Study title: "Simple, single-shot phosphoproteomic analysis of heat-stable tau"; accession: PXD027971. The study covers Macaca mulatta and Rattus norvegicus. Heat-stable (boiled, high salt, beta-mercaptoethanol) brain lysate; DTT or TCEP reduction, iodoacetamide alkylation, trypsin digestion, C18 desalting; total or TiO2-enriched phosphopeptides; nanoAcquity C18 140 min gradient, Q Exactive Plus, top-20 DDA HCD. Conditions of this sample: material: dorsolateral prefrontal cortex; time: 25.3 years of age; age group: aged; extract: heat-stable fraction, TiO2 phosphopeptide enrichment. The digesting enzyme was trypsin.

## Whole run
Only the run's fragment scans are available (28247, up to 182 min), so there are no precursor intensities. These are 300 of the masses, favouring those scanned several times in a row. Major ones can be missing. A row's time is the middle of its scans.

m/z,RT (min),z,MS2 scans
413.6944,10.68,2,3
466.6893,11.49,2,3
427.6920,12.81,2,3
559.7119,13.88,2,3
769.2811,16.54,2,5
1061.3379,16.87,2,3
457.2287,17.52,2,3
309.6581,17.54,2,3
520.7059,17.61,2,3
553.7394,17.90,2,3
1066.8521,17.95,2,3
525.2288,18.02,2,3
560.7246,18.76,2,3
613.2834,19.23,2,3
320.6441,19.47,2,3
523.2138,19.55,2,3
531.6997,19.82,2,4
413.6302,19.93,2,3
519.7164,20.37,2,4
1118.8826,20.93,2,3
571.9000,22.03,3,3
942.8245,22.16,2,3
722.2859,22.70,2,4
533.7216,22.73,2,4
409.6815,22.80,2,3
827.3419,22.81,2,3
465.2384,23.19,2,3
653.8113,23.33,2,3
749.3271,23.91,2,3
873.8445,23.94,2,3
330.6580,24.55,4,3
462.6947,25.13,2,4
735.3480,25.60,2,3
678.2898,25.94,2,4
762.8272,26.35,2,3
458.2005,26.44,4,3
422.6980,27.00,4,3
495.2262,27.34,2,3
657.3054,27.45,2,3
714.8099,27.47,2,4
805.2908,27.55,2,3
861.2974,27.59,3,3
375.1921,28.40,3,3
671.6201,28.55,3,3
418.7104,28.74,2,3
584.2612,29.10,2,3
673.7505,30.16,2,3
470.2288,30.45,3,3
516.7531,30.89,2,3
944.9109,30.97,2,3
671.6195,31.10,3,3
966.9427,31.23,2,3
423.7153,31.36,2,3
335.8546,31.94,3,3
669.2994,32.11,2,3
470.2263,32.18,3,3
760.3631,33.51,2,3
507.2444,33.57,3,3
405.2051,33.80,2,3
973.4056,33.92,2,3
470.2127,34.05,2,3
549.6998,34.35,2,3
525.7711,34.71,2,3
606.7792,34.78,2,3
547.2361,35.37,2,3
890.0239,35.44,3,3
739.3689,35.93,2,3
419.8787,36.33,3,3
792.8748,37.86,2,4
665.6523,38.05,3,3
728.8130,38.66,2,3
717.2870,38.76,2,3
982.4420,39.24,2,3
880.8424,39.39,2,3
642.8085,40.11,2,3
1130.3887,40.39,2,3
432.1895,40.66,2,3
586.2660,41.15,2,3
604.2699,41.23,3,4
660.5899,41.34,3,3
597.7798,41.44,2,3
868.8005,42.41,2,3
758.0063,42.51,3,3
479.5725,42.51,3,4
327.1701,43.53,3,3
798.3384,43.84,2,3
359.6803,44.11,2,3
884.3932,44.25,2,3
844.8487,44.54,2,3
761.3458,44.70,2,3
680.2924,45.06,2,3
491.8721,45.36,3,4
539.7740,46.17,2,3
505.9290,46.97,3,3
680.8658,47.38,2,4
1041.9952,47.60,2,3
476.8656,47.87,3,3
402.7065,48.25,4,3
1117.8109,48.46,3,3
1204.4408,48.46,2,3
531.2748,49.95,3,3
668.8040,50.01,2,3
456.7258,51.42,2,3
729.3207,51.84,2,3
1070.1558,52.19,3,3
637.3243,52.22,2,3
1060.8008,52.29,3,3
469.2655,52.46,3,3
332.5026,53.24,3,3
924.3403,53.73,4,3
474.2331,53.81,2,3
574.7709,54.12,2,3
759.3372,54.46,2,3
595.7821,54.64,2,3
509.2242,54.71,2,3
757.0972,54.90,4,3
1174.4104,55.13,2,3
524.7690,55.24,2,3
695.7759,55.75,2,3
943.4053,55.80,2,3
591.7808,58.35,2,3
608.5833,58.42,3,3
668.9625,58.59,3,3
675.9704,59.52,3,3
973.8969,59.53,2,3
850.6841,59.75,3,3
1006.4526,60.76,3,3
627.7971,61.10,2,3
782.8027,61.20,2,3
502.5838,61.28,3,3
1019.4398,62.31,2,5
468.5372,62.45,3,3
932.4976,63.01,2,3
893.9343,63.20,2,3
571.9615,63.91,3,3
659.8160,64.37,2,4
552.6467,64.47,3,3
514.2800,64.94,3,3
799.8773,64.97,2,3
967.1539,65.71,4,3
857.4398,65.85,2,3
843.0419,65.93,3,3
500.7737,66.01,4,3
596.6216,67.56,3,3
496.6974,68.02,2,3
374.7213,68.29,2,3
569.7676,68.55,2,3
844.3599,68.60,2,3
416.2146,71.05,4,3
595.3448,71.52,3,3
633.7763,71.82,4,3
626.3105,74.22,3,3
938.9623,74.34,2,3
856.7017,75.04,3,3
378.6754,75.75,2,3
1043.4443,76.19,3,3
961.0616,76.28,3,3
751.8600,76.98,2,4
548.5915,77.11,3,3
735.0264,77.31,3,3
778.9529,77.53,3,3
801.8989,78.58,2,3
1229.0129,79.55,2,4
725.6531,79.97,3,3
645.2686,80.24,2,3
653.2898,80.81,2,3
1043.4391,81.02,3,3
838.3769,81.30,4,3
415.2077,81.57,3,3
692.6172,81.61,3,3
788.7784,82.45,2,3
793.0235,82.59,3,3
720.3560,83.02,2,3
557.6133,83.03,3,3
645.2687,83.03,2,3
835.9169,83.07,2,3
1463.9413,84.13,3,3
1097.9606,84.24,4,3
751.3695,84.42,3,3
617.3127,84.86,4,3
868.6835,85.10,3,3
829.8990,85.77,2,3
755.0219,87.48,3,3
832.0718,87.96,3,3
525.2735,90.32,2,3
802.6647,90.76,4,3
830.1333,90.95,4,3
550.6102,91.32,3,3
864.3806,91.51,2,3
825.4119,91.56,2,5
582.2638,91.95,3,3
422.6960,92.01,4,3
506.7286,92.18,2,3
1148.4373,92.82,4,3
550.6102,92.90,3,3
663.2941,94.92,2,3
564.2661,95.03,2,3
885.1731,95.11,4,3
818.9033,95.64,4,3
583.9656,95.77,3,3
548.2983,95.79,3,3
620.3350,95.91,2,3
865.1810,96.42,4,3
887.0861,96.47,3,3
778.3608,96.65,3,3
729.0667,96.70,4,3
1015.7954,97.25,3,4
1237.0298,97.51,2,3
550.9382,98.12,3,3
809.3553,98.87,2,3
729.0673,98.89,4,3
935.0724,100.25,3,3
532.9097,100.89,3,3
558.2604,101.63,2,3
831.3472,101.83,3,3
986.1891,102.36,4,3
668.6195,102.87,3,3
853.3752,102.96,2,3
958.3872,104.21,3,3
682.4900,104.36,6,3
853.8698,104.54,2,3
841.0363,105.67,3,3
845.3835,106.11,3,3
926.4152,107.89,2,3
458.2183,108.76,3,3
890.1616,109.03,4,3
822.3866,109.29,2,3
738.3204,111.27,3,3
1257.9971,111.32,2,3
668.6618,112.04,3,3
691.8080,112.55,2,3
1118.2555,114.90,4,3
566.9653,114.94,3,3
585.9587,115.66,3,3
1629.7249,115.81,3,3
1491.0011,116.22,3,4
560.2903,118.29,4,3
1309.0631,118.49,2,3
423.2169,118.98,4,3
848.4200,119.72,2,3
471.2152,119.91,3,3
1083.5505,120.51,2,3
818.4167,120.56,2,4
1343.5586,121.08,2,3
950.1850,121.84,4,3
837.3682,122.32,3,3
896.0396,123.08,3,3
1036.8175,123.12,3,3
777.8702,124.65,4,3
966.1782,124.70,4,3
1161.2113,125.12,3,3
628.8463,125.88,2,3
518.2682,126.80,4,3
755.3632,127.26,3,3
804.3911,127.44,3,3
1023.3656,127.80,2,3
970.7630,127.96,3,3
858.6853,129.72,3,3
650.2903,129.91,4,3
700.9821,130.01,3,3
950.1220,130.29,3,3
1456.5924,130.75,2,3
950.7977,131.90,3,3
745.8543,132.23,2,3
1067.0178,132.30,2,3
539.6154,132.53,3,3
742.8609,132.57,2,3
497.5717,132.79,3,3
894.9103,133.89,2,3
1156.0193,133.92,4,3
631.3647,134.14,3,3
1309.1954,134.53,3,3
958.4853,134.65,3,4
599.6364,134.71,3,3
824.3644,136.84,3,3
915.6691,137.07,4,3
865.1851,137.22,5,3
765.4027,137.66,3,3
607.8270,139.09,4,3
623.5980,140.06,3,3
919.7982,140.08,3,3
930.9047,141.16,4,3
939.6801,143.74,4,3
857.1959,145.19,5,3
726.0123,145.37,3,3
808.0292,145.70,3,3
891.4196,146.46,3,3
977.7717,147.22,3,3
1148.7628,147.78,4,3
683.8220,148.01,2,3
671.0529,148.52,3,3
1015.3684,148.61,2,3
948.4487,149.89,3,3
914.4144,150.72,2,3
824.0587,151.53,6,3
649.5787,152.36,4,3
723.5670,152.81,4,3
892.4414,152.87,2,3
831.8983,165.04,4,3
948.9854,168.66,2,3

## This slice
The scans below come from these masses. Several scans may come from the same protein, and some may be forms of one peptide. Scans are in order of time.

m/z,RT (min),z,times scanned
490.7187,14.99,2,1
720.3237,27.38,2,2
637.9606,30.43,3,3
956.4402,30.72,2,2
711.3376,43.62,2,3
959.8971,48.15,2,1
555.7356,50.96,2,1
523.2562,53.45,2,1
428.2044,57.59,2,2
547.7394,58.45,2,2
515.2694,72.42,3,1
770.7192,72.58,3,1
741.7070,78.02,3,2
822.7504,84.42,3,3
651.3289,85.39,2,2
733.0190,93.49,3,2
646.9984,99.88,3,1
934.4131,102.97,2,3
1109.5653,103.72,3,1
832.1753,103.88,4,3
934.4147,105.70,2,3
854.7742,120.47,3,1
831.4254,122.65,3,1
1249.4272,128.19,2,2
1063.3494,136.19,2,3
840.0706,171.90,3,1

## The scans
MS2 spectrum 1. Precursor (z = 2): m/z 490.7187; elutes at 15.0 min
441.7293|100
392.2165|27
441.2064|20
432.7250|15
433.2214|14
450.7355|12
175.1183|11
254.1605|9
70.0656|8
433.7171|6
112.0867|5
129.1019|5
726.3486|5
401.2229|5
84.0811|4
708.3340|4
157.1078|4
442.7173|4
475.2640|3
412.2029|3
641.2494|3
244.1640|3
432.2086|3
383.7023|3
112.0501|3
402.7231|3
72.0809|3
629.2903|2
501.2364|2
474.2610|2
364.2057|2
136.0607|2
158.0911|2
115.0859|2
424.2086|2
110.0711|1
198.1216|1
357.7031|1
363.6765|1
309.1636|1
Candidate peptides: {"RPQS(ph)QER": "98%"}
From: Microtubule associated protein 6 (MAP6, A0A5F8AFI8)
Peaks accounted for: 175.1183 [y1], 254.1605 [b2], 157.1078 [y1-H2O], 158.0911 [y1-NH3], 501.2364 [y4-H3PO4], 629.2903 [y5-H3PO4], 726.3486 [y6-H3PO4], 363.6765 [y6-H3PO4 2+], 364.2057 [b3-H2O], 708.3340 [b6-H3PO4], 441.7293 [prec-H3PO4 2+], 70.0656 [imm(P)], 112.0867 [imm(R-NH3)]

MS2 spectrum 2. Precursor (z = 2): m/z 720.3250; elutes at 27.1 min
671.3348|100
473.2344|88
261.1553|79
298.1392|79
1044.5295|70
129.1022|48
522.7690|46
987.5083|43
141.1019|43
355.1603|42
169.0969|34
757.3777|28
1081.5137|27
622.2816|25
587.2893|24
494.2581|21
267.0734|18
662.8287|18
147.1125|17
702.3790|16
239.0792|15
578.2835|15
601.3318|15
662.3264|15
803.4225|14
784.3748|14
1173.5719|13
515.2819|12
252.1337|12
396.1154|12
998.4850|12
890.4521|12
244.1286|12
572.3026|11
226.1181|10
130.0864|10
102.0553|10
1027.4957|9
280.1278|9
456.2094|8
Candidate peptides: {"S(ph)VEGPSTTKPDNK": "99%"}
From: Microtubule associated protein 6 (MAP6, A0A5F8AFI8)
Peaks accounted for: 147.1125 [y1], 261.1553 [y2], 473.2344 [y4], 601.3318 [y5], 702.3790 [y6], 803.4225 [y7], 890.4521 [y8], 987.5083 [y9], 494.2581 [y9 2+], 1044.5295 [y10], 522.7690 [y10 2+], 1173.5719 [y11], 587.2893 [y11 2+], 267.0734 [b2], 396.1154 [b3], 129.1022 [y1-H2O], 130.0864 [y1-NH3], 244.1286 [y2-NH3], 456.2094 [y4-NH3], 1027.4957 [y10-NH3], 578.2835 [y11-H2O 2+], 169.0969 [b2-H3PO4], 298.1392 [b3-H3PO4], 355.1603 [b4-H3PO4], 1081.5137 [b11-H3PO4], 239.0792 [a2], 671.3348 [prec-H3PO4 2+], 515.2819 [int(PSTTK)], 102.0553 [imm(E)]

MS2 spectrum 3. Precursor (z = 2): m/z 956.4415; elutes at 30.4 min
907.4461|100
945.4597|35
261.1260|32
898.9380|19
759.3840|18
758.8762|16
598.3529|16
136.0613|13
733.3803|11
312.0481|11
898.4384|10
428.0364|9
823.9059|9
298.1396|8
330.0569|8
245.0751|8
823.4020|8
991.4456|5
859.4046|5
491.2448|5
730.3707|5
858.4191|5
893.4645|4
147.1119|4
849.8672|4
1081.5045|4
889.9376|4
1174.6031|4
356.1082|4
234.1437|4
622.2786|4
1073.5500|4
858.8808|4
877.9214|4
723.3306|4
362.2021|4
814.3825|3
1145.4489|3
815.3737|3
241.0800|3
Compared with scan 2, the neutral mass is about 472.23 Da heavier. Recurring here: that scan's y1. Moved by the same mass, divided by the ion's charge: scan 2's y2 to 733.3803 (y6 here), y4 to 945.4597 (y8 here), y5 to 1073.5500 (y9 here), y6 to 1174.6031 (y10 here), y9 2+ to 730.3707 (y13 2+ here).
Candidate peptides: {"S(ph)VEGPSTTKPDNKEQSK": "99%"}
From: Microtubule associated protein 6 (MAP6, A0A5F8AFI8)
Peaks accounted for: 147.1119 [y1], 234.1437 [y2], 362.2021 [y3], 491.2448 [y4], 733.3803 [y6], 945.4597 [y8], 1073.5500 [y9], 1174.6031 [y10], 730.3707 [y13 2+], 758.8762 [y14 2+], 823.4020 [y15 2+], 298.1396 [b3-H3PO4], 1081.5045 [b11-H3PO4], 907.4461 [prec-H3PO4 2+], 759.3840 [y14 2+ 13C], 823.9059 [y15 2+ 13C]

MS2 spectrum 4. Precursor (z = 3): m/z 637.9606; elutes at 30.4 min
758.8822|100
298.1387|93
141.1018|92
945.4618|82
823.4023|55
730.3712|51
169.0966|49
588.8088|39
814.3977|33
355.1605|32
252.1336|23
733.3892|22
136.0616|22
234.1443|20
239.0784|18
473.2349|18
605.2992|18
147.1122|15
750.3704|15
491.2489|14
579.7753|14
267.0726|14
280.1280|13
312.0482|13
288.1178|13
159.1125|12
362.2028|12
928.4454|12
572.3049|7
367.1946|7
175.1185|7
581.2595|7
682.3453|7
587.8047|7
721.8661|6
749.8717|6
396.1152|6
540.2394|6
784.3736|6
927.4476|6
The same neutral mass as scan 3, at another charge and at about the same time. Recurring here: that scan's y2, y3, y4, y6, y8, y13 2+, y14 2+ and y15 2+.
Candidate peptides: {"S(ph)VEGPSTTKPDNKEQSK": "99%"}
From: Microtubule associated protein 6 (MAP6, A0A5F8AFI8)
Peaks accounted for: 147.1122 [y1], 234.1443 [y2], 362.2028 [y3], 491.2489 [y4], 733.3892 [y6], 367.1946 [y6 2+], 945.4618 [y8], 473.2349 [y8 2+], 587.8047 [y10 2+], 730.3712 [y13 2+], 758.8822 [y14 2+], 823.4023 [y15 2+], 267.0726 [b2], 396.1152 [b3], 927.4476 [y8-H2O], 749.8717 [y14-H2O 2+], 750.3704 [y14-NH3 2+], 814.3977 [y15-H2O 2+], 169.0966 [b2-H3PO4], 298.1387 [b3-H3PO4], 355.1605 [b4-H3PO4], 239.0784 [a2], 605.2992 [prec-H3PO4 3+]

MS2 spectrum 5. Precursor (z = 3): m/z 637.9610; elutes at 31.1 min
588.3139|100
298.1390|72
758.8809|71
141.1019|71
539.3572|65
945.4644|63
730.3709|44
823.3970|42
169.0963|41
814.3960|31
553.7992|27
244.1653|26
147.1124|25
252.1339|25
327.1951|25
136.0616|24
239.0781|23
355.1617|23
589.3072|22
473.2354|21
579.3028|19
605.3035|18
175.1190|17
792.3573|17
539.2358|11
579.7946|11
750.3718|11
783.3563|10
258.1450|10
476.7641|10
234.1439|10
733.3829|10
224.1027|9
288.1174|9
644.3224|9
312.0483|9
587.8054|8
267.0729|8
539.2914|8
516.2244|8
Same precursor as scan 4. The peaks in common include scan 4's y2, y6, y8, y8 2+, y10 2+, y13 2+, y14 2+ and y15 2+.
Candidate peptides: {"S(ph)VEGPSTTKPDNKEQSK": "99%"}
From: Microtubule associated protein 6 (MAP6, A0A5F8AFI8)
Peaks accounted for: 147.1124 [y1], 234.1439 [y2], 733.3829 [y6], 945.4644 [y8], 473.2354 [y8 2+], 587.8054 [y10 2+], 730.3709 [y13 2+], 758.8809 [y14 2+], 823.3970 [y15 2+], 267.0729 [b2], 750.3718 [y14-NH3 2+], 814.3960 [y15-H2O 2+], 169.0963 [b2-H3PO4], 298.1390 [b3-H3PO4], 355.1617 [b4-H3PO4], 239.0781 [a2], 605.3035 [prec-H3PO4 3+], 258.1450 [int(KE)]

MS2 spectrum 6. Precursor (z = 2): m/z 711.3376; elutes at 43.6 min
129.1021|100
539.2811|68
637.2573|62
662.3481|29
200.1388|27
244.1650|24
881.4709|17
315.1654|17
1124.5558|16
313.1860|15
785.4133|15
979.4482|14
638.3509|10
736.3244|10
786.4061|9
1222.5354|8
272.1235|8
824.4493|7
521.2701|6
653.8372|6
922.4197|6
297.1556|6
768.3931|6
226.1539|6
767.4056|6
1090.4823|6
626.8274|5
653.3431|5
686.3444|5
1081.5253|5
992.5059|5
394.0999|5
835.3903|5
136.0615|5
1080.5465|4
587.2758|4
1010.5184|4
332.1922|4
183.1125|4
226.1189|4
Candidate peptides: {"AKDQGSVVPES(ph)PK": "99%"}
From: Microtubule associated protein 6 (MAP6, A0A5F8AFI8)
Peaks accounted for: 244.1650 [y2], 637.2573 [y5], 736.3244 [y6], 835.3903 [y7], 922.4197 [y8], 979.4482 [y9], 1222.5354 [y11], 200.1388 [b2], 315.1654 [b3], 587.2758 [b6], 686.3444 [b7], 785.4133 [b8], 129.1021 [y1-H2O], 226.1539 [y2-H2O], 313.1860 [y3-H3PO4], 539.2811 [y5-H3PO4], 638.3509 [y6-H3PO4], 824.4493 [y8-H3PO4], 881.4709 [y9-H3PO4], 1090.4823 [y10-NH3], 1124.5558 [y11-H3PO4], 626.8274 [y12-H3PO4 2+], 183.1125 [b2-NH3], 297.1556 [b3-H2O], 767.4056 [b8-H2O], 768.3931 [b8-NH3], 662.3481 [prec-H3PO4 2+], 394.0999 [int(PES(ph))]

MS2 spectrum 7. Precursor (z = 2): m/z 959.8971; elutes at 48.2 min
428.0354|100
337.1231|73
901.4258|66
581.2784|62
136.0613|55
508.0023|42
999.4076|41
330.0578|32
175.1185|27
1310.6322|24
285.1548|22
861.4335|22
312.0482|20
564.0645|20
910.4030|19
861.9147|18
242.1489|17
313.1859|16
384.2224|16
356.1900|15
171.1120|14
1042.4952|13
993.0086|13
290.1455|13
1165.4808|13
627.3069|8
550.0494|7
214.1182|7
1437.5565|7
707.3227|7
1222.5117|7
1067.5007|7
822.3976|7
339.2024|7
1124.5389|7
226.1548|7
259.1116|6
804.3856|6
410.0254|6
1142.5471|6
Candidate peptides: {"VAAAAAGSGPS(ph)PPGS(ph)PGHDR": "98%"}
From: Phosphatidylinositol 4-kinase type 2 (PI4K2A, A0A1D5QJT5)
Peaks accounted for: 175.1185 [y1], 290.1455 [y2], 581.2784 [y5], 999.4076 [y9], 171.1120 [b2], 242.1489 [b3], 313.1859 [b4], 384.2224 [b5], 707.3227 [y7-H3PO4], 901.4258 [y9-H3PO4], 1165.4808 [y11-H3PO4], 214.1182 [int(AAA)], 285.1548 [int(AAAA)]

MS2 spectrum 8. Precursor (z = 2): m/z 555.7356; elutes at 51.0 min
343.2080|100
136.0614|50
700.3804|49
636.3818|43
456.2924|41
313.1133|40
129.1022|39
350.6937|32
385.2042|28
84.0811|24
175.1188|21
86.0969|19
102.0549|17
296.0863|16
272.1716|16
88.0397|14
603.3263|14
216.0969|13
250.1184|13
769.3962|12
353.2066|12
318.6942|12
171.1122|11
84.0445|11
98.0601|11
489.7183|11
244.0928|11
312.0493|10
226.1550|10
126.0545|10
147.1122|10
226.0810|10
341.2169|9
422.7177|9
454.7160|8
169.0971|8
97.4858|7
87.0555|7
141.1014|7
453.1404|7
Candidate peptides: {"NES(ph)PM(ox)IPAR": "99%"}
From: Microtubule associated protein 6 (MAP6, A0A5F8AFI8)
Peaks accounted for: 175.1188 [y1], 343.2080 [y3], 456.2924 [y4], 603.3263 [y5], 700.3804 [y6], 350.6937 [y6 2+], 244.0928 [b2], 636.3818 [y6-CH4SO], 318.6942 [y6-CH4SO 2+], 769.3962 [y7-H3PO4], 385.2042 [y7-H3PO4 2+], 226.0810 [b2-H2O], 313.1133 [b3-H3PO4], 87.0555 [a1], 216.0969 [a2], 141.1014 [int(PA-CO)], 169.0971 [int(PA)], 84.0445 [imm(E-H2O)], 86.0969 [imm(L/I)], 102.0549 [imm(E)]

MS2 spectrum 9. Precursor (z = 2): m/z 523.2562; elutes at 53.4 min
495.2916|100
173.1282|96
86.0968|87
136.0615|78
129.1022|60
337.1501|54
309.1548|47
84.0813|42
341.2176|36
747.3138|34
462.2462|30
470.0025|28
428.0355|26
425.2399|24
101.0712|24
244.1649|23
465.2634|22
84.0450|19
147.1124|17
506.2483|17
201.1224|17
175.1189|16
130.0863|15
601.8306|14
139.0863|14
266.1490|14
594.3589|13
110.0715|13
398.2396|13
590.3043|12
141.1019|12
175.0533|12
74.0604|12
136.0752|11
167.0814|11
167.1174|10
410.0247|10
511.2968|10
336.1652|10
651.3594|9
Candidate peptides: {"QGS(ph)VVPGPPK": "99%"}
From: Microtubule associated protein 6 (MAP6, A0A5F8AFI8)
Peaks accounted for: 147.1124 [y1], 244.1649 [y2], 341.2176 [y3], 398.2396 [y4], 495.2916 [y5], 594.3589 [y6], 129.1022 [y1-H2O], 130.0863 [y1-NH3], 101.0712 [a1], 84.0450 [imm(Q-NH3)], 84.0813 [imm(K-NH3)]

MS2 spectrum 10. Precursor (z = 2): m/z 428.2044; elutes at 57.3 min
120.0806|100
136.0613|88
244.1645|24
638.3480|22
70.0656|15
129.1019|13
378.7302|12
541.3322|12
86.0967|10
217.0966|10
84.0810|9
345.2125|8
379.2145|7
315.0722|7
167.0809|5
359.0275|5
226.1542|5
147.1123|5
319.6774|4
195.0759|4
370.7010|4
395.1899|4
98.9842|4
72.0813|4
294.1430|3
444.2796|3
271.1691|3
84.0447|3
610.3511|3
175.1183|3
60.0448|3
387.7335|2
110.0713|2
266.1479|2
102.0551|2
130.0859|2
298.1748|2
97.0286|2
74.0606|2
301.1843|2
Candidate peptides: {"FS(ph)PVTPK": "99%"}
From: Zyxin (ZYX, H9ZDD0)
Peaks accounted for: 147.1123 [y1], 244.1645 [y2], 345.2125 [y3], 444.2796 [y4], 541.3322 [y5], 271.1691 [y5 2+], 315.0722 [b2], 129.1019 [y1-H2O], 130.0859 [y1-NH3], 226.1542 [y2-H2O], 610.3511 [y6-H3PO4], 217.0966 [b2-H3PO4], 379.2145 [prec-H3PO4 2+], 298.1748 [int(PVT)], 70.0656 [imm(P)], 72.0813 [imm(V)], 74.0606 [imm(T)], 84.0810 [imm(K-NH3)], 120.0806 [imm(F)]

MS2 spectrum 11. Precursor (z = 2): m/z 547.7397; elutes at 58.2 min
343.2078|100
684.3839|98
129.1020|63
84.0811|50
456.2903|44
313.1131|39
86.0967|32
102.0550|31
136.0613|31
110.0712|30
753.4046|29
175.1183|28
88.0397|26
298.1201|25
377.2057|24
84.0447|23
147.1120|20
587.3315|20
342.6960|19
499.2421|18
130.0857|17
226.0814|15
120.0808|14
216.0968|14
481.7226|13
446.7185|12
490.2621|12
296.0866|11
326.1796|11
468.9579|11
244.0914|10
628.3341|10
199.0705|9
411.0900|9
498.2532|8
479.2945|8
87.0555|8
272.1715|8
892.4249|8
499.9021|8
Against scan 8, this peptide measures about 15.99 Da lighter. Shared peaks include scan 8's b2, y1, y3 and y4. Moved by the same mass, divided by the ion's charge: that scan's y5 to 587.3315, y6 to 684.3839, y6 2+ to 342.6960.
Candidate peptides: {"NES(ph)PMIPAR": "99%"}
From: Microtubule associated protein 6 (MAP6, A0A5F8AFI8)
Peaks accounted for: 175.1183 [y1], 343.2078 [y3], 456.2903 [y4], 587.3315 [y5], 684.3839 [y6], 342.6960 [y6 2+], 244.0914 [b2], 411.0900 [b3], 326.1796 [y3-NH3], 753.4046 [y7-H3PO4], 377.2057 [y7-H3PO4 2+], 226.0814 [b2-H2O], 313.1131 [b3-H3PO4], 87.0555 [a1], 216.0968 [a2], 84.0447 [imm(E-H2O)], 86.0967 [imm(L/I)], 102.0550 [imm(E)]

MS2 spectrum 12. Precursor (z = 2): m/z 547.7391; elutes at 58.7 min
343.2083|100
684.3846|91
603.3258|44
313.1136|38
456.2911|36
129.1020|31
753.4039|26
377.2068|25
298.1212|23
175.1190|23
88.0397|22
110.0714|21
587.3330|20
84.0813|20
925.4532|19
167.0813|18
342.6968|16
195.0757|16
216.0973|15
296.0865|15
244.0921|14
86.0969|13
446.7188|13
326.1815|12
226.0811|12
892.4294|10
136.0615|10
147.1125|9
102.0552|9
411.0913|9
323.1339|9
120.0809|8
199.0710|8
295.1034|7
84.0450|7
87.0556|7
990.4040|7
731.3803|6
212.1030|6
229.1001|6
Same precursor as scan 11. Shared peaks include that scan's b2, b3, y1, y3, y4, y5, y6 and y6 2+.
Candidate peptides: {"NES(ph)PMIPAR": "99%"}
From: Microtubule associated protein 6 (MAP6, A0A5F8AFI8)
Peaks accounted for: 175.1190 [y1], 343.2083 [y3], 456.2911 [y4], 587.3330 [y5], 684.3846 [y6], 342.6968 [y6 2+], 244.0921 [b2], 411.0913 [b3], 326.1815 [y3-NH3], 753.4039 [y7-H3PO4], 377.2068 [y7-H3PO4 2+], 226.0811 [b2-H2O], 313.1136 [b3-H3PO4], 87.0556 [a1], 216.0973 [a2], 229.1001 [int(PM)], 84.0450 [imm(E-H2O)], 86.0969 [imm(L/I)], 102.0552 [imm(E)]

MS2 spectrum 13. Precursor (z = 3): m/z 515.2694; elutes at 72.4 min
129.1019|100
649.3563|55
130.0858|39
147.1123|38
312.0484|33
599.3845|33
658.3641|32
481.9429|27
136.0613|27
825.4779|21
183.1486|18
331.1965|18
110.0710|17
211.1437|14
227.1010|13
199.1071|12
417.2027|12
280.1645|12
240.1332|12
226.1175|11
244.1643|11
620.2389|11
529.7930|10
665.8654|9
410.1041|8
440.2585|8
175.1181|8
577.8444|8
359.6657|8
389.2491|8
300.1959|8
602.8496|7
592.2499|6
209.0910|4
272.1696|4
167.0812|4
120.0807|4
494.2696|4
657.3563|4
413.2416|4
Candidate peptides: {"NQS(ph)PIVPEPLKNK": "99%"}
From: Microtubule associated protein 6 (MAP6, A0A5F8AFI8)
Peaks accounted for: 147.1123 [y1], 389.2491 [y3], 599.3845 [y5], 300.1959 [y5 2+], 825.4779 [y7], 413.2416 [y7 2+], 410.1041 [b3], 620.2389 [b5], 129.1019 [y1-H2O], 130.0858 [y1-NH3], 592.2499 [a5]

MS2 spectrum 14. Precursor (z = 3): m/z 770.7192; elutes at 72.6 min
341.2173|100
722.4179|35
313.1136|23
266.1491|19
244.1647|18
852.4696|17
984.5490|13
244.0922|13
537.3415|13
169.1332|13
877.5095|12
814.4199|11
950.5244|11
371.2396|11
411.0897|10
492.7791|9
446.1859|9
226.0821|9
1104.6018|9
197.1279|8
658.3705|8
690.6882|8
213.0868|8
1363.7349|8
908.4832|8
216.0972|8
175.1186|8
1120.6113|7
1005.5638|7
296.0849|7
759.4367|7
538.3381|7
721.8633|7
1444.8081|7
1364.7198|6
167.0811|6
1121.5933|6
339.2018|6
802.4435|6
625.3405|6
Candidate peptides: {"NES(ph)PVTSAPVKDQGPSVPVPPK": "90%"}
From: Microtubule associated protein 6 (MAP6, A0A5F8AFI8)
Peaks accounted for: 244.1647 [y2], 341.2173 [y3], 537.3415 [y5], 877.5095 [y9], 1005.5638 [y10], 1444.8081 [y14], 852.4696 [y17 2+], 950.5244 [y19 2+], 244.0922 [b2], 411.0897 [b3], 226.0821 [b2-H2O], 313.1136 [b3-H3PO4], 216.0972 [a2], 169.1332 [int(PV-CO)], 197.1279 [int(PV)]

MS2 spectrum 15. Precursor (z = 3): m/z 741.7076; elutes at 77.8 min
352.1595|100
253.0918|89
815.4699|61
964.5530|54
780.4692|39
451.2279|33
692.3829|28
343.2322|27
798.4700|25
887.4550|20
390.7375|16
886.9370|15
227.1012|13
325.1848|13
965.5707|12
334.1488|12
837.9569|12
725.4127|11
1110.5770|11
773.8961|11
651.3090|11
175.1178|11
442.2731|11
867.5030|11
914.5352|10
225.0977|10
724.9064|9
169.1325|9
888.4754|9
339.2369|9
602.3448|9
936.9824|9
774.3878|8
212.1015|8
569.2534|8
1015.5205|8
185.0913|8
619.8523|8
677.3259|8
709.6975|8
Candidate peptides: {"DHVVPEPLKNES(ph)PVTSAPVK": "98%"}
From: Microtubule associated protein 6 (MAP6, A0A5F8AFI8)
Peaks accounted for: 343.2322 [y3], 602.3448 [y6], 798.4700 [y8], 773.8961 [y14 2+], 886.9370 [y16 2+], 253.0918 [b2], 352.1595 [b3], 451.2279 [b4], 677.3259 [b6], 774.3878 [b7], 887.4550 [b8], 780.4692 [y8-H2O], 390.7375 [y8-H2O 2+], 867.5030 [y9-H3PO4], 1110.5770 [y11-H3PO4], 724.9064 [y14-H3PO4 2+], 837.9569 [y16-H3PO4 2+], 334.1488 [b3-H2O], 225.0977 [a2], 227.1012 [int(PE)], 339.2369 [int(PLK)], 725.4127 [y14-H3PO4 2+ 13C]

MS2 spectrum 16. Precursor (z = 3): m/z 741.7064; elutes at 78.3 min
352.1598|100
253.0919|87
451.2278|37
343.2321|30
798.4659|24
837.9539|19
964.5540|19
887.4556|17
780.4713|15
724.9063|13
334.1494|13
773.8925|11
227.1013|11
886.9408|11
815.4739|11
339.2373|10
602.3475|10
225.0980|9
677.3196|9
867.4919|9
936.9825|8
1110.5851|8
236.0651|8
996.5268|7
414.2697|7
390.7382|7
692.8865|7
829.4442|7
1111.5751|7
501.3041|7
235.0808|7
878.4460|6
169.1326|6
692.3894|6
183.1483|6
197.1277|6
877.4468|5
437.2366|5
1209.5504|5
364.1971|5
The same precursor as scan 15. The peaks in common include scan 15's b4, b6, b8, y3, y6, y8, y14 2+ and y16 2+.
Candidate peptides: {"DHVVPEPLKNES(ph)PVTSAPVK": "99%"}
From: Microtubule associated protein 6 (MAP6, A0A5F8AFI8)
Peaks accounted for: 343.2321 [y3], 414.2697 [y4], 501.3041 [y5], 602.3475 [y6], 798.4659 [y8], 773.8925 [y14 2+], 886.9408 [y16 2+], 253.0919 [b2], 352.1598 [b3], 451.2278 [b4], 677.3196 [b6], 887.4556 [b8], 867.4919 [y9-H3PO4], 996.5268 [y10-H3PO4], 724.9063 [y14-H3PO4 2+], 837.9539 [y16-H3PO4 2+], 235.0808 [b2-H2O], 334.1494 [b3-H2O], 1111.5751 [b10-H2O], 225.0980 [a2], 169.1326 [int(VP-CO)], 197.1277 [int(VP)], 227.1013 [int(PE)], 339.2373 [int(PLK)], 437.2366 [int(PEPL)]

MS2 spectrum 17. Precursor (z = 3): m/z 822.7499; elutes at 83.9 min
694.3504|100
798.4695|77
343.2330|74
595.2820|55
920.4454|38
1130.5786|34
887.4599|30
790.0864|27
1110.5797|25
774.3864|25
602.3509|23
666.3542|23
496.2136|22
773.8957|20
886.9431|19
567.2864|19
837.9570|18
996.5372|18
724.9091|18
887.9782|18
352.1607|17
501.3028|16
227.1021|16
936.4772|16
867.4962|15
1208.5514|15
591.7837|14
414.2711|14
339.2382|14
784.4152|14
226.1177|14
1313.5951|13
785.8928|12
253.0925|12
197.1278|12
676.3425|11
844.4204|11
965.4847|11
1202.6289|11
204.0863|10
Relative to scan 15, this peptide measures about 243.13 Da heavier. Shared peaks include scan 15's y3, y6, y8, y14 2+ and y16 2+. Shifted by that mass: scan 15's b2 to 496.2136 (b4 here), b3 to 595.2820 (b5 here), b4 to 694.3504 (b6 here), b6 to 920.4454 (b8 here), b8 to 1130.5786 (b10 here).
Candidate peptides: {"DKDHVVPEPLKNES(ph)PVTSAPVK": "99%"}
From: Microtubule associated protein 6 (MAP6, A0A5F8AFI8)
Peaks accounted for: 343.2330 [y3], 414.2711 [y4], 501.3028 [y5], 602.3509 [y6], 798.4695 [y8], 1208.5514 [y11], 773.8957 [y14 2+], 886.9431 [y16 2+], 936.4772 [y17 2+], 496.2136 [b4], 595.2820 [b5], 694.3504 [b6], 920.4454 [b8], 1130.5786 [b10], 867.4962 [y9-H3PO4], 996.5372 [y10-H3PO4], 1110.5797 [y11-H3PO4], 724.9091 [y14-H3PO4 2+], 837.9570 [y16-H3PO4 2+], 226.1177 [b2-H2O], 227.1021 [b2-NH3], 676.3425 [b6-H2O], 785.8928 [b14-H3PO4 2+], 567.2864 [a5], 666.3542 [a6], 790.0864 [prec-H3PO4 3+], 197.1278 [int(VP)], 253.0925 [int(DH)], 339.2382 [int(PLK)], 352.1607 [int(DHV)]

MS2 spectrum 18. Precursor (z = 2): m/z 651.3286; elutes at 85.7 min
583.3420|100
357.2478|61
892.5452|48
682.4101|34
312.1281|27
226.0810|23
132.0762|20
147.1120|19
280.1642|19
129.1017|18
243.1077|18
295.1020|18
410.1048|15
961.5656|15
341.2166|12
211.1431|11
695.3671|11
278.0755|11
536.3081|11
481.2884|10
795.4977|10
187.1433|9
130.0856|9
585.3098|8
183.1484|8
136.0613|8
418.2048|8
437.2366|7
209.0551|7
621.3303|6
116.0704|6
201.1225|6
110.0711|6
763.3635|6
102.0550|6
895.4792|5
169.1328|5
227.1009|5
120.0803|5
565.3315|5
Against scan 13, the neutral mass is about 242.14 Da lighter. Shared peaks include scan 13's b3 and y1. Shifted by that mass: scan 13's y5 to 357.2478 (y3 here), y7 to 583.3420 (y5 here).
Candidate peptides: {"NQS(ph)PIVPEPLK": "99%"}
From: Microtubule associated protein 6 (MAP6, A0A5F8AFI8)
Peaks accounted for: 147.1120 [y1], 357.2478 [y3], 583.3420 [y5], 682.4101 [y6], 795.4977 [y7], 892.5452 [y8], 243.1077 [b2], 410.1048 [b3], 129.1017 [y1-H2O], 130.0856 [y1-NH3], 565.3315 [y5-H2O], 961.5656 [y9-H3PO4], 481.2884 [y9-H3PO4 2+], 226.0810 [b2-NH3], 312.1281 [b3-H3PO4], 621.3303 [b6-H3PO4], 183.1484 [int(PI-CO)], 211.1431 [int(PI)], 227.1009 [int(PE)], 437.2366 [int(PEPL)], 536.3081 [int(PIVPE)], 102.0550 [imm(E)]

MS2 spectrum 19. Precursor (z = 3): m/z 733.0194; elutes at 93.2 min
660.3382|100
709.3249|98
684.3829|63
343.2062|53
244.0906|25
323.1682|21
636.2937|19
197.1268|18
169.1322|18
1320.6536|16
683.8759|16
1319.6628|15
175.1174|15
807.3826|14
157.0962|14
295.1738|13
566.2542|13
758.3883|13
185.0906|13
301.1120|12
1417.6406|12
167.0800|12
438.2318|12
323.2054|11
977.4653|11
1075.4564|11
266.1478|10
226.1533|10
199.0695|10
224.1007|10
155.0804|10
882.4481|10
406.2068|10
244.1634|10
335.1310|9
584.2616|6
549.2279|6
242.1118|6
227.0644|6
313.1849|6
Relative to scan 11, this peptide measures about 1102.57 Da heavier. Shared peaks include that scan's y1, y3 and y6.
Candidate peptides: {"DQGPSVPVPPKN(deam)ES(ph)PMIPAR": "90%"}
From: Microtubule associated protein 6 (MAP6, A0A5F8AFI8)
Peaks accounted for: 175.1174 [y1], 343.2062 [y3], 684.3829 [y6], 1417.6406 [y12], 709.3249 [y12 2+], 807.3826 [y14 2+], 977.4653 [y18 2+], 244.0906 [b2], 301.1120 [b3], 584.2616 [b6], 882.4481 [y8-H3PO4], 1319.6628 [y12-H3PO4], 660.3382 [y12-H3PO4 2+], 227.0644 [b2-NH3], 566.2542 [b6-H2O], 155.0804 [int(GP)], 157.0962 [int(PS-CO)], 167.0800 [int(PS-H2O)], 169.1322 [int(VP-CO)], 185.0906 [int(PS)], 197.1268 [int(VP)], 224.1007 [int(GPS-H2O)], 226.1533 [int(PK)], 242.1118 [int(GPS)], 323.2054 [int(PPK)], 438.2318 [int(PPKN(deam))]

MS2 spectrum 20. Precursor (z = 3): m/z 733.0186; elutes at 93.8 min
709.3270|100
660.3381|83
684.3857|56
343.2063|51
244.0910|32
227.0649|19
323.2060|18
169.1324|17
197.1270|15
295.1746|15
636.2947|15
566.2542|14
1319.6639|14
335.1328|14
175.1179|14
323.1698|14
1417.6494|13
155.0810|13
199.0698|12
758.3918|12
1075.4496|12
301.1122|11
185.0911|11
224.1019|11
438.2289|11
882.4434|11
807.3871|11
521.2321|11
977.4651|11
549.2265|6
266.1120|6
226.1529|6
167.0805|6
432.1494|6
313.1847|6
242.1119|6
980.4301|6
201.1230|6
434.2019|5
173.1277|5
Same precursor as scan 19. The peaks in common include that scan's b3, y1, y3, y6, y12, y12 2+, y14 2+ and y18 2+.
Candidate peptides: {"DQGPSVPVPPKN(deam)ES(ph)PMIPAR": "90%"}
From: Microtubule associated protein 6 (MAP6, A0A5F8AFI8)
Peaks accounted for: 175.1179 [y1], 343.2063 [y3], 684.3857 [y6], 980.4301 [y8], 1417.6494 [y12], 709.3270 [y12 2+], 807.3871 [y14 2+], 977.4651 [y18 2+], 244.0910 [b2], 301.1122 [b3], 882.4434 [y8-H3PO4], 1319.6639 [y12-H3PO4], 660.3381 [y12-H3PO4 2+], 758.3918 [y14-H3PO4 2+], 227.0649 [b2-NH3], 566.2542 [b6-H2O], 155.0810 [int(GP)], 167.0805 [int(PS-H2O)], 169.1324 [int(VP-CO)], 185.0911 [int(PS)], 197.1270 [int(VP)], 224.1019 [int(GPS-H2O)], 226.1529 [int(PK)], 242.1119 [int(GPS)], 323.2060 [int(PPK)], 438.2289 [int(PPKN(deam))]

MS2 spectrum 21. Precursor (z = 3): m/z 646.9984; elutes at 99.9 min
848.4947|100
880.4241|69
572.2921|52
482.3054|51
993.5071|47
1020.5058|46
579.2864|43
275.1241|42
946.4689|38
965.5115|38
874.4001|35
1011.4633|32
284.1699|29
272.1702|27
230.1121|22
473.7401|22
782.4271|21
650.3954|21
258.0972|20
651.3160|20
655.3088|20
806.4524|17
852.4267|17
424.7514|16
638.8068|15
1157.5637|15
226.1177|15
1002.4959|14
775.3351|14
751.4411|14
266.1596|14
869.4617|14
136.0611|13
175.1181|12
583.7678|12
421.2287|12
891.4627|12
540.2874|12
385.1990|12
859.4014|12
Candidate peptides: {"TQGPRDPQLPTVS(ph)PLPR": "99%"}
From: Microtubule associated protein 6 (MAP6, A0A5F8AFI8)
Peaks accounted for: 175.1181 [y1], 272.1702 [y2], 482.3054 [y4], 946.4689 [y8], 473.7401 [y8 2+], 230.1121 [b2], 540.2874 [b5], 655.3088 [b6], 880.4241 [b8], 993.5071 [b9], 650.3954 [y6-H3PO4], 751.4411 [y7-H3PO4], 848.4947 [y8-H3PO4], 424.7514 [y8-H3PO4 2+], 806.4524 [y15-H3PO4 2+], 852.4267 [a8], 965.5115 [a9], 226.1177 [int(PQ)]
Probable second peptide in the scan: HHEEEIVHHK/2 at m/z 647.82, with 275.1241 [b2], 284.1699 [y2], 421.2287 [y3], 775.3351 [b6], 874.4001 [b7], 891.4627 [y7], 1011.4633 [b8], 1020.5058 [y8], 1157.5637 [y9]

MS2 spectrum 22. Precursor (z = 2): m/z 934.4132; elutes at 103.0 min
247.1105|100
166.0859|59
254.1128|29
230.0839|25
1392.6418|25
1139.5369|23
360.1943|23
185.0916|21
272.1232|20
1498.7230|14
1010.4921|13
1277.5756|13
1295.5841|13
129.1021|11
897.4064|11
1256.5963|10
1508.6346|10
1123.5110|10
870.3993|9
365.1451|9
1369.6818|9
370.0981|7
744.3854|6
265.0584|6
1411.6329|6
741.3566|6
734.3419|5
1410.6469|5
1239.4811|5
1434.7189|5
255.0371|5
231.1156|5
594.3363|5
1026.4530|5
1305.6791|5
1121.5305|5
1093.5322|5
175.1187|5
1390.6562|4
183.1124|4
Candidate peptides: {"VM(ox)IPTAPHTEYIESS(ph)P": "98%"}
From: Microtubule associated protein 6 (MAP6, A0A5F8AFI8)
Peaks accounted for: 370.0981 [y3], 1239.4811 [y10], 1508.6346 [y13], 247.1105 [b2], 360.1943 [b3], 1093.5322 [b10], 1256.5963 [b11], 1369.6818 [b12], 1498.7230 [b13], 185.0916 [y2-H3PO4], 265.0584 [y2-H2O], 272.1232 [y3-H3PO4], 1410.6469 [y13-H3PO4], 183.1124 [b2-CH4SO], 1305.6791 [b12-CH4SO], 1434.7189 [b13-CH4SO], 255.0371 [int(SS(ph))], 741.3566 [int(PHTEYI)]

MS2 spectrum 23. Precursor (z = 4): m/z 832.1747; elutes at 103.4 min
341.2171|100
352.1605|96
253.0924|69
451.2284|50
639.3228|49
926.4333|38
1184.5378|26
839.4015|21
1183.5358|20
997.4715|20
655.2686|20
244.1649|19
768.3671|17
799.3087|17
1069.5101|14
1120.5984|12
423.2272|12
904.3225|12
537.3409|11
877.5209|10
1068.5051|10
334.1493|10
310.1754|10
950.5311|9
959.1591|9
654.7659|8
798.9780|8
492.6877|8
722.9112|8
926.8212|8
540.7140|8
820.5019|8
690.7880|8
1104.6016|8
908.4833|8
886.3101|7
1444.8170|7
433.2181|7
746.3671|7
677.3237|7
Candidate peptides: {"DHVVPEPLKNES(ph)PVTSAPVKDQGPSVPVPPK with an M+1 precursor": "65%", "DHVVPEPLKN(deam)ES(ph)PVTSAPVKDQGPSVPVPPK": "20%"}
Deamidation and a 13C precursor both add about 1 Da.
From: Microtubule associated protein 6 (MAP6, A0A5F8AFI8)
Peaks accounted for (best match): 244.1649 [y2], 341.2171 [y3], 537.3409 [y5], 820.5019 [y8], 877.5209 [y9], 1120.5984 [y11], 1444.8170 [y14], 722.9112 [y14 2+], 950.5311 [y19 2+], 253.0924 [b2], 352.1605 [b3], 451.2284 [b4], 677.3237 [b6], 334.1493 [b3-H2O], 433.2181 [b4-H2O]

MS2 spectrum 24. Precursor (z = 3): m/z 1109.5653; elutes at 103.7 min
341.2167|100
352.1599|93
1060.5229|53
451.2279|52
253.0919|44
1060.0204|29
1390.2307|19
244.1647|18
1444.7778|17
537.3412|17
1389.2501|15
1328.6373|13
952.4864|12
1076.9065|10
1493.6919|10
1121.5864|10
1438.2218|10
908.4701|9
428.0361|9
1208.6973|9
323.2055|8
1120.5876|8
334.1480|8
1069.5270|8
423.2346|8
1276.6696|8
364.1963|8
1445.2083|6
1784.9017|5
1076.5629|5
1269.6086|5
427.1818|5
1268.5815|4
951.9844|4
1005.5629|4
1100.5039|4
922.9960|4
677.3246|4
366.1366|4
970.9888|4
Candidate peptides: {"DHVVPEPLKN(deam)ES(ph)PVTSAPVKDQGPSVPVPPK with an M+1 precursor": "85%"}
From: Microtubule associated protein 6 (MAP6, A0A5F8AFI8)
Peaks accounted for: 244.1647 [y2], 341.2167 [y3], 537.3412 [y5], 1005.5629 [y10], 1120.5876 [y11], 1438.2218 [y27 2+], 253.0919 [b2], 352.1599 [b3], 451.2279 [b4], 677.3246 [b6], 323.2055 [y3-H2O], 334.1480 [b3-H2O], 1328.6373 [b12-H3PO4], 423.2346 [a4], 1076.5629 [prec-H3PO4 3+], 1076.9065 [prec-H3PO4 3+ 13C], 1121.5864 [y11 13C]

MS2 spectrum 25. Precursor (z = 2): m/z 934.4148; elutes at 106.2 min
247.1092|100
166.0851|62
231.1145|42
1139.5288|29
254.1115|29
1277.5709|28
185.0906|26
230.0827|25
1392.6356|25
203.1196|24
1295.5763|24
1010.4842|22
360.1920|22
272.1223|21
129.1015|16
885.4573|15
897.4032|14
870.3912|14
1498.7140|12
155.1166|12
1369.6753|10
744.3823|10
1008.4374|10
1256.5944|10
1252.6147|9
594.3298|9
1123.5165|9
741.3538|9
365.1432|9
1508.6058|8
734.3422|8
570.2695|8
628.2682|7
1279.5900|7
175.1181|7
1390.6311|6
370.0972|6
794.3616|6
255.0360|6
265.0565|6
The same precursor as scan 22, but 3 min later. Recurring here: scan 22's b2, b3, b11, b12, b13, y3 and y13.
Candidate peptides: {"VM(ox)IPTAPHTEYIESS(ph)P": "90%"}
From: Microtubule associated protein 6 (MAP6, A0A5F8AFI8)
Peaks accounted for: 370.0972 [y3], 1508.6058 [y13], 247.1092 [b2], 360.1920 [b3], 1256.5944 [b11], 1369.6753 [b12], 1498.7140 [b13], 185.0906 [y2-H3PO4], 265.0565 [y2-H2O], 272.1223 [y3-H3PO4], 628.2682 [int(PHTEY)], 741.3538 [int(PHTEYI)]

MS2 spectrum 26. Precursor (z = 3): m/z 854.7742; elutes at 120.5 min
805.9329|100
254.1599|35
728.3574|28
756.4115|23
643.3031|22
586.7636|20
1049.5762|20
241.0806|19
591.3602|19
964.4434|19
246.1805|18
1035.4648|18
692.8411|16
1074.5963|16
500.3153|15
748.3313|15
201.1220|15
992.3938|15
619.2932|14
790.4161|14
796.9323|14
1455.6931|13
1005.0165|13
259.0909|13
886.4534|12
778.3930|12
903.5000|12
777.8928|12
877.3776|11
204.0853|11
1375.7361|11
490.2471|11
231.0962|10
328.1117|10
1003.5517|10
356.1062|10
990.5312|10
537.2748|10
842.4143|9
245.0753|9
Candidate peptides: {"(ac)-AAPRPSPAISVSVS(ph)APAFYAPQKK": "60%", "(ac)-AAPRPSPAISVS(ph)VSAPAFYAPQKK": "30%"}
Same sequence; the site is what is uncertain.
From: Zyxin (ZYX, H9ZDD0)
Peaks accounted for (best match): 500.3153 [y4], 1049.5762 [y9], 790.4161 [b8], 903.5000 [b9], 990.5312 [b10], 1375.7361 [y13-H3PO4], 1455.6931 [y13-H2O], 728.3574 [y13-H2O 2+], 777.8928 [y14-H2O 2+], 778.3930 [y14-H2O 2+ 13C]

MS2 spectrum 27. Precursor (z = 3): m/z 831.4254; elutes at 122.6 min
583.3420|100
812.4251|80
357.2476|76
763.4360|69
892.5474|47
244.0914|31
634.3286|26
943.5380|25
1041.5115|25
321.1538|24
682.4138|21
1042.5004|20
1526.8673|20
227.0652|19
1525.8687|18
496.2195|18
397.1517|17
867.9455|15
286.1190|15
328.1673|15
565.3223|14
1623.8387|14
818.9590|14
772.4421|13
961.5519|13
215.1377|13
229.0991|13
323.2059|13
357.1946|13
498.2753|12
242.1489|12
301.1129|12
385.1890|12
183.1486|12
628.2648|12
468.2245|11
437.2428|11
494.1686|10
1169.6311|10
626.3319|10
Relative to scan 18, the neutral mass is about 1190.61 Da heavier. Shared peaks include scan 18's y3, y5, y6 and y8.
Candidate peptides: {"DQGPMVLQPPKNQS(ph)PIVPEPLK": "90%"}
From: Microtubule associated protein 6 (MAP6, A0A5F8AFI8)
Peaks accounted for: 357.2476 [y3], 583.3420 [y5], 682.4138 [y6], 892.5474 [y8], 1623.8387 [y14], 812.4251 [y14 2+], 244.0914 [b2], 301.1129 [b3], 1525.8687 [y14-H3PO4], 763.4360 [y14-H3PO4 2+], 867.9455 [y15-NH3 2+], 227.0652 [b2-NH3], 229.0991 [int(PM)], 242.1489 [int(LQ)], 286.1190 [int(GPM)], 323.2059 [int(PPK)], 328.1673 [int(PMV)], 385.1890 [int(GPMV)], 1526.8673 [y14-H3PO4 13C]

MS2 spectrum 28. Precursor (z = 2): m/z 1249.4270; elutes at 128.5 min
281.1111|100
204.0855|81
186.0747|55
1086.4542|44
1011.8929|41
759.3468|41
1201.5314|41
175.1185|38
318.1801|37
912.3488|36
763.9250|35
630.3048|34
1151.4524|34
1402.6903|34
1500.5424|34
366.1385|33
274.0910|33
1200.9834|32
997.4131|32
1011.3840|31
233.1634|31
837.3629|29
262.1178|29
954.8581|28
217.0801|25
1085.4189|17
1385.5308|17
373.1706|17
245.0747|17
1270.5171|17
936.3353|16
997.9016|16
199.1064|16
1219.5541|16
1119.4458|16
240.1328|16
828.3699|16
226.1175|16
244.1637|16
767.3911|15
Candidate peptides: {"DEKKEES(ph)EES(ph)DDDM(ox)GFGLFD": "90%"}
From: Large ribosomal subunit protein P2 (RPLP2, F7BM66)
Peaks accounted for: 281.1111 [y2], 245.0747 [b2], 373.1706 [b3], 630.3048 [b5], 759.3468 [b6], 828.3699 [b7-H3PO4], 1086.4542 [b9-H3PO4], 217.0801 [a2], 262.1178 [int(GFG)], 318.1801 [int(FGL)]

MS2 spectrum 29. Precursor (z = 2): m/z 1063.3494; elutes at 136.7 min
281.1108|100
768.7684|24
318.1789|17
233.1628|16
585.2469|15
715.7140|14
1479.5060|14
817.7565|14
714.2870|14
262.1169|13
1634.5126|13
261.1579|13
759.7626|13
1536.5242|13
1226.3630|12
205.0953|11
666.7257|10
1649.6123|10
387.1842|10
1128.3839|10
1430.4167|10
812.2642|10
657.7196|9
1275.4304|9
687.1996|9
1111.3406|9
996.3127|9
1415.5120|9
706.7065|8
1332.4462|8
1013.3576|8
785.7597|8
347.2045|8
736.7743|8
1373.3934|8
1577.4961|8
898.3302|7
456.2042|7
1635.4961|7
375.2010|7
Candidate peptides: {"KEES(ph)EES(ph)DDDM(ox)GFGLFD": "99%"}
From: Large ribosomal subunit protein P2 (RPLP2, F7BM66)
Peaks accounted for: 281.1108 [y2], 387.1842 [b3], 812.2642 [b6], 456.2042 [b4-H3PO4], 585.2469 [b5-H3PO4], 714.2870 [b6-H3PO4], 996.3127 [b8-H3PO4], 1111.3406 [b9-H3PO4], 1226.3630 [b10-H3PO4], 1373.3934 [b11-H3PO4], 687.1996 [b11-H3PO4 2+], 1430.4167 [b12-H3PO4], 715.7140 [b12-H3PO4 2+], 1577.4961 [b13-H3PO4], 1634.5126 [b14-H3PO4], 817.7565 [b14-H3PO4 2+], 205.0953 [int(GF)], 233.1628 [int(LF-CO)], 261.1579 [int(LF)], 262.1169 [int(GFG)], 318.1789 [int(FGL)], 375.2010 [int(GFGL)]

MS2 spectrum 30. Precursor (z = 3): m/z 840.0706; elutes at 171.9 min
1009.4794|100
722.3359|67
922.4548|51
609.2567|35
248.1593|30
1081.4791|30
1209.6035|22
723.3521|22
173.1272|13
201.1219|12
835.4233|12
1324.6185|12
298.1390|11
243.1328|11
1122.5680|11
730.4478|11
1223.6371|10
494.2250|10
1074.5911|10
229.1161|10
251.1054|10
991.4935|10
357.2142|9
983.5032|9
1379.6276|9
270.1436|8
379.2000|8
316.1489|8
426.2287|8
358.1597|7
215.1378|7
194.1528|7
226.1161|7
Candidate peptides: {"EKVS(ph)SIDLEIDSLSSLLDDMTK": "50%", "EKVSS(ph)IDLEIDSLSSLLDDMTK": "45%"}
Same sequence; the site is what is uncertain.
From: Zyxin (ZYX, H9ZDD0)
Peaks accounted for (best match): 248.1593 [y2], 379.2000 [y3], 494.2250 [y4], 609.2567 [y5], 722.3359 [y6], 835.4233 [y7], 922.4548 [y8], 1009.4794 [y9], 1122.5680 [y10], 1209.6035 [y11], 1324.6185 [y12], 357.2142 [b3], 1081.4791 [b9], 426.2287 [b4-H3PO4], 983.5032 [b9-H3PO4], 173.1272 [int(SI-CO)], 201.1219 [int(SI)], 215.1378 [int(LE-CO)], 229.1161 [int(ID)], 243.1328 [int(LE)], 298.1390 [int(SID-H2O)], 316.1489 [int(SID)], 358.1597 [int(DLE)]

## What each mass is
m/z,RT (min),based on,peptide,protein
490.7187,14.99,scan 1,RPQS(ph)QER,MAP6
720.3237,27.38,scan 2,S(ph)VEGPSTTKPDNK,MAP6
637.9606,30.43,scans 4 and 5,S(ph)VEGPSTTKPDNKEQSK,MAP6
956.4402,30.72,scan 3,S(ph)VEGPSTTKPDNKEQSK,MAP6
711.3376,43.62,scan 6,AKDQGSVVPES(ph)PK,MAP6
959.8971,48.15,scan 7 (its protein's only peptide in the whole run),VAAAAAGSGPS(ph)PPGS(ph)PGHDR,PI4K2A (rests on one peptide)
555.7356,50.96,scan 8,NES(ph)PM(ox)IPAR,MAP6
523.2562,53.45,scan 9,QGS(ph)VVPGPPK,MAP6
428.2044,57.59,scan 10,FS(ph)PVTPK,ZYX
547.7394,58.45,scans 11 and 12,NES(ph)PMIPAR,MAP6
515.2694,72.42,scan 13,NQS(ph)PIVPEPLKNK,MAP6
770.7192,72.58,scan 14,NES(ph)PVTSAPVKDQGPSVPVPPK,MAP6
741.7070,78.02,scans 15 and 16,DHVVPEPLKNES(ph)PVTSAPVK,MAP6
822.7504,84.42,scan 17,DKDHVVPEPLKNES(ph)PVTSAPVK,MAP6
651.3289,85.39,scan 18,NQS(ph)PIVPEPLK,MAP6
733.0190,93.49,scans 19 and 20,DQGPSVPVPPKN(deam)ES(ph)PMIPAR,MAP6
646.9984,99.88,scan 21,TQGPRDPQLPTVS(ph)PLPR,MAP6
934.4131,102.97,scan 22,VM(ox)IPTAPHTEYIESS(ph)P,MAP6
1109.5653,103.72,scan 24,DHVVPEPLKN(deam)ES(ph)PVTSAPVKDQGPSVPVPPK with an M+1 precursor,MAP6
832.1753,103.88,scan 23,DHVVPEPLKNES(ph)PVTSAPVKDQGPSVPVPPK with an M+1 precursor (uncertain),MAP6
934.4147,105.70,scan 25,VM(ox)IPTAPHTEYIESS(ph)P,MAP6
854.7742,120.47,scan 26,(ac)-AAPRPSPAISVSVS(ph)APAFYAPQKK (site uncertain),ZYX
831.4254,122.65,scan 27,DQGPMVLQPPKNQS(ph)PIVPEPLK,MAP6
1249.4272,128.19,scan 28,DEKKEES(ph)EES(ph)DDDM(ox)GFGLFD,RPLP2
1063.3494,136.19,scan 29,KEES(ph)EES(ph)DDDM(ox)GFGLFD,RPLP2
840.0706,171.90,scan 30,EKVS(ph)SIDLEIDSLSSLLDDMTK (site uncertain),ZYX

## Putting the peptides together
- Scans 1, 2, 3, 4, 5, 6, 8, 9, 11, 12, 13, 14, 15, 16, 17, 18, 19, 20, 21, 22, 23, 24, 25 and 27: 16 peptides of Microtubule associated protein 6 (MAP6, A0A5F8AFI8). These scans cover residues 198-204, 413-429, 486-495, 507-561, 705-728 and 760-792 of its 792 residues.
- Scans 10, 26 and 30: 3 peptides of Zyxin (ZYX, H9ZDD0). These scans cover residues 2-25, 139-160 and 266-272 of its 572 residues.
- Scans 28 and 29: 2 peptides of Large ribosomal subunit protein P2 (RPLP2, F7BM66). These scans cover residues 96-115 of its 115 residues.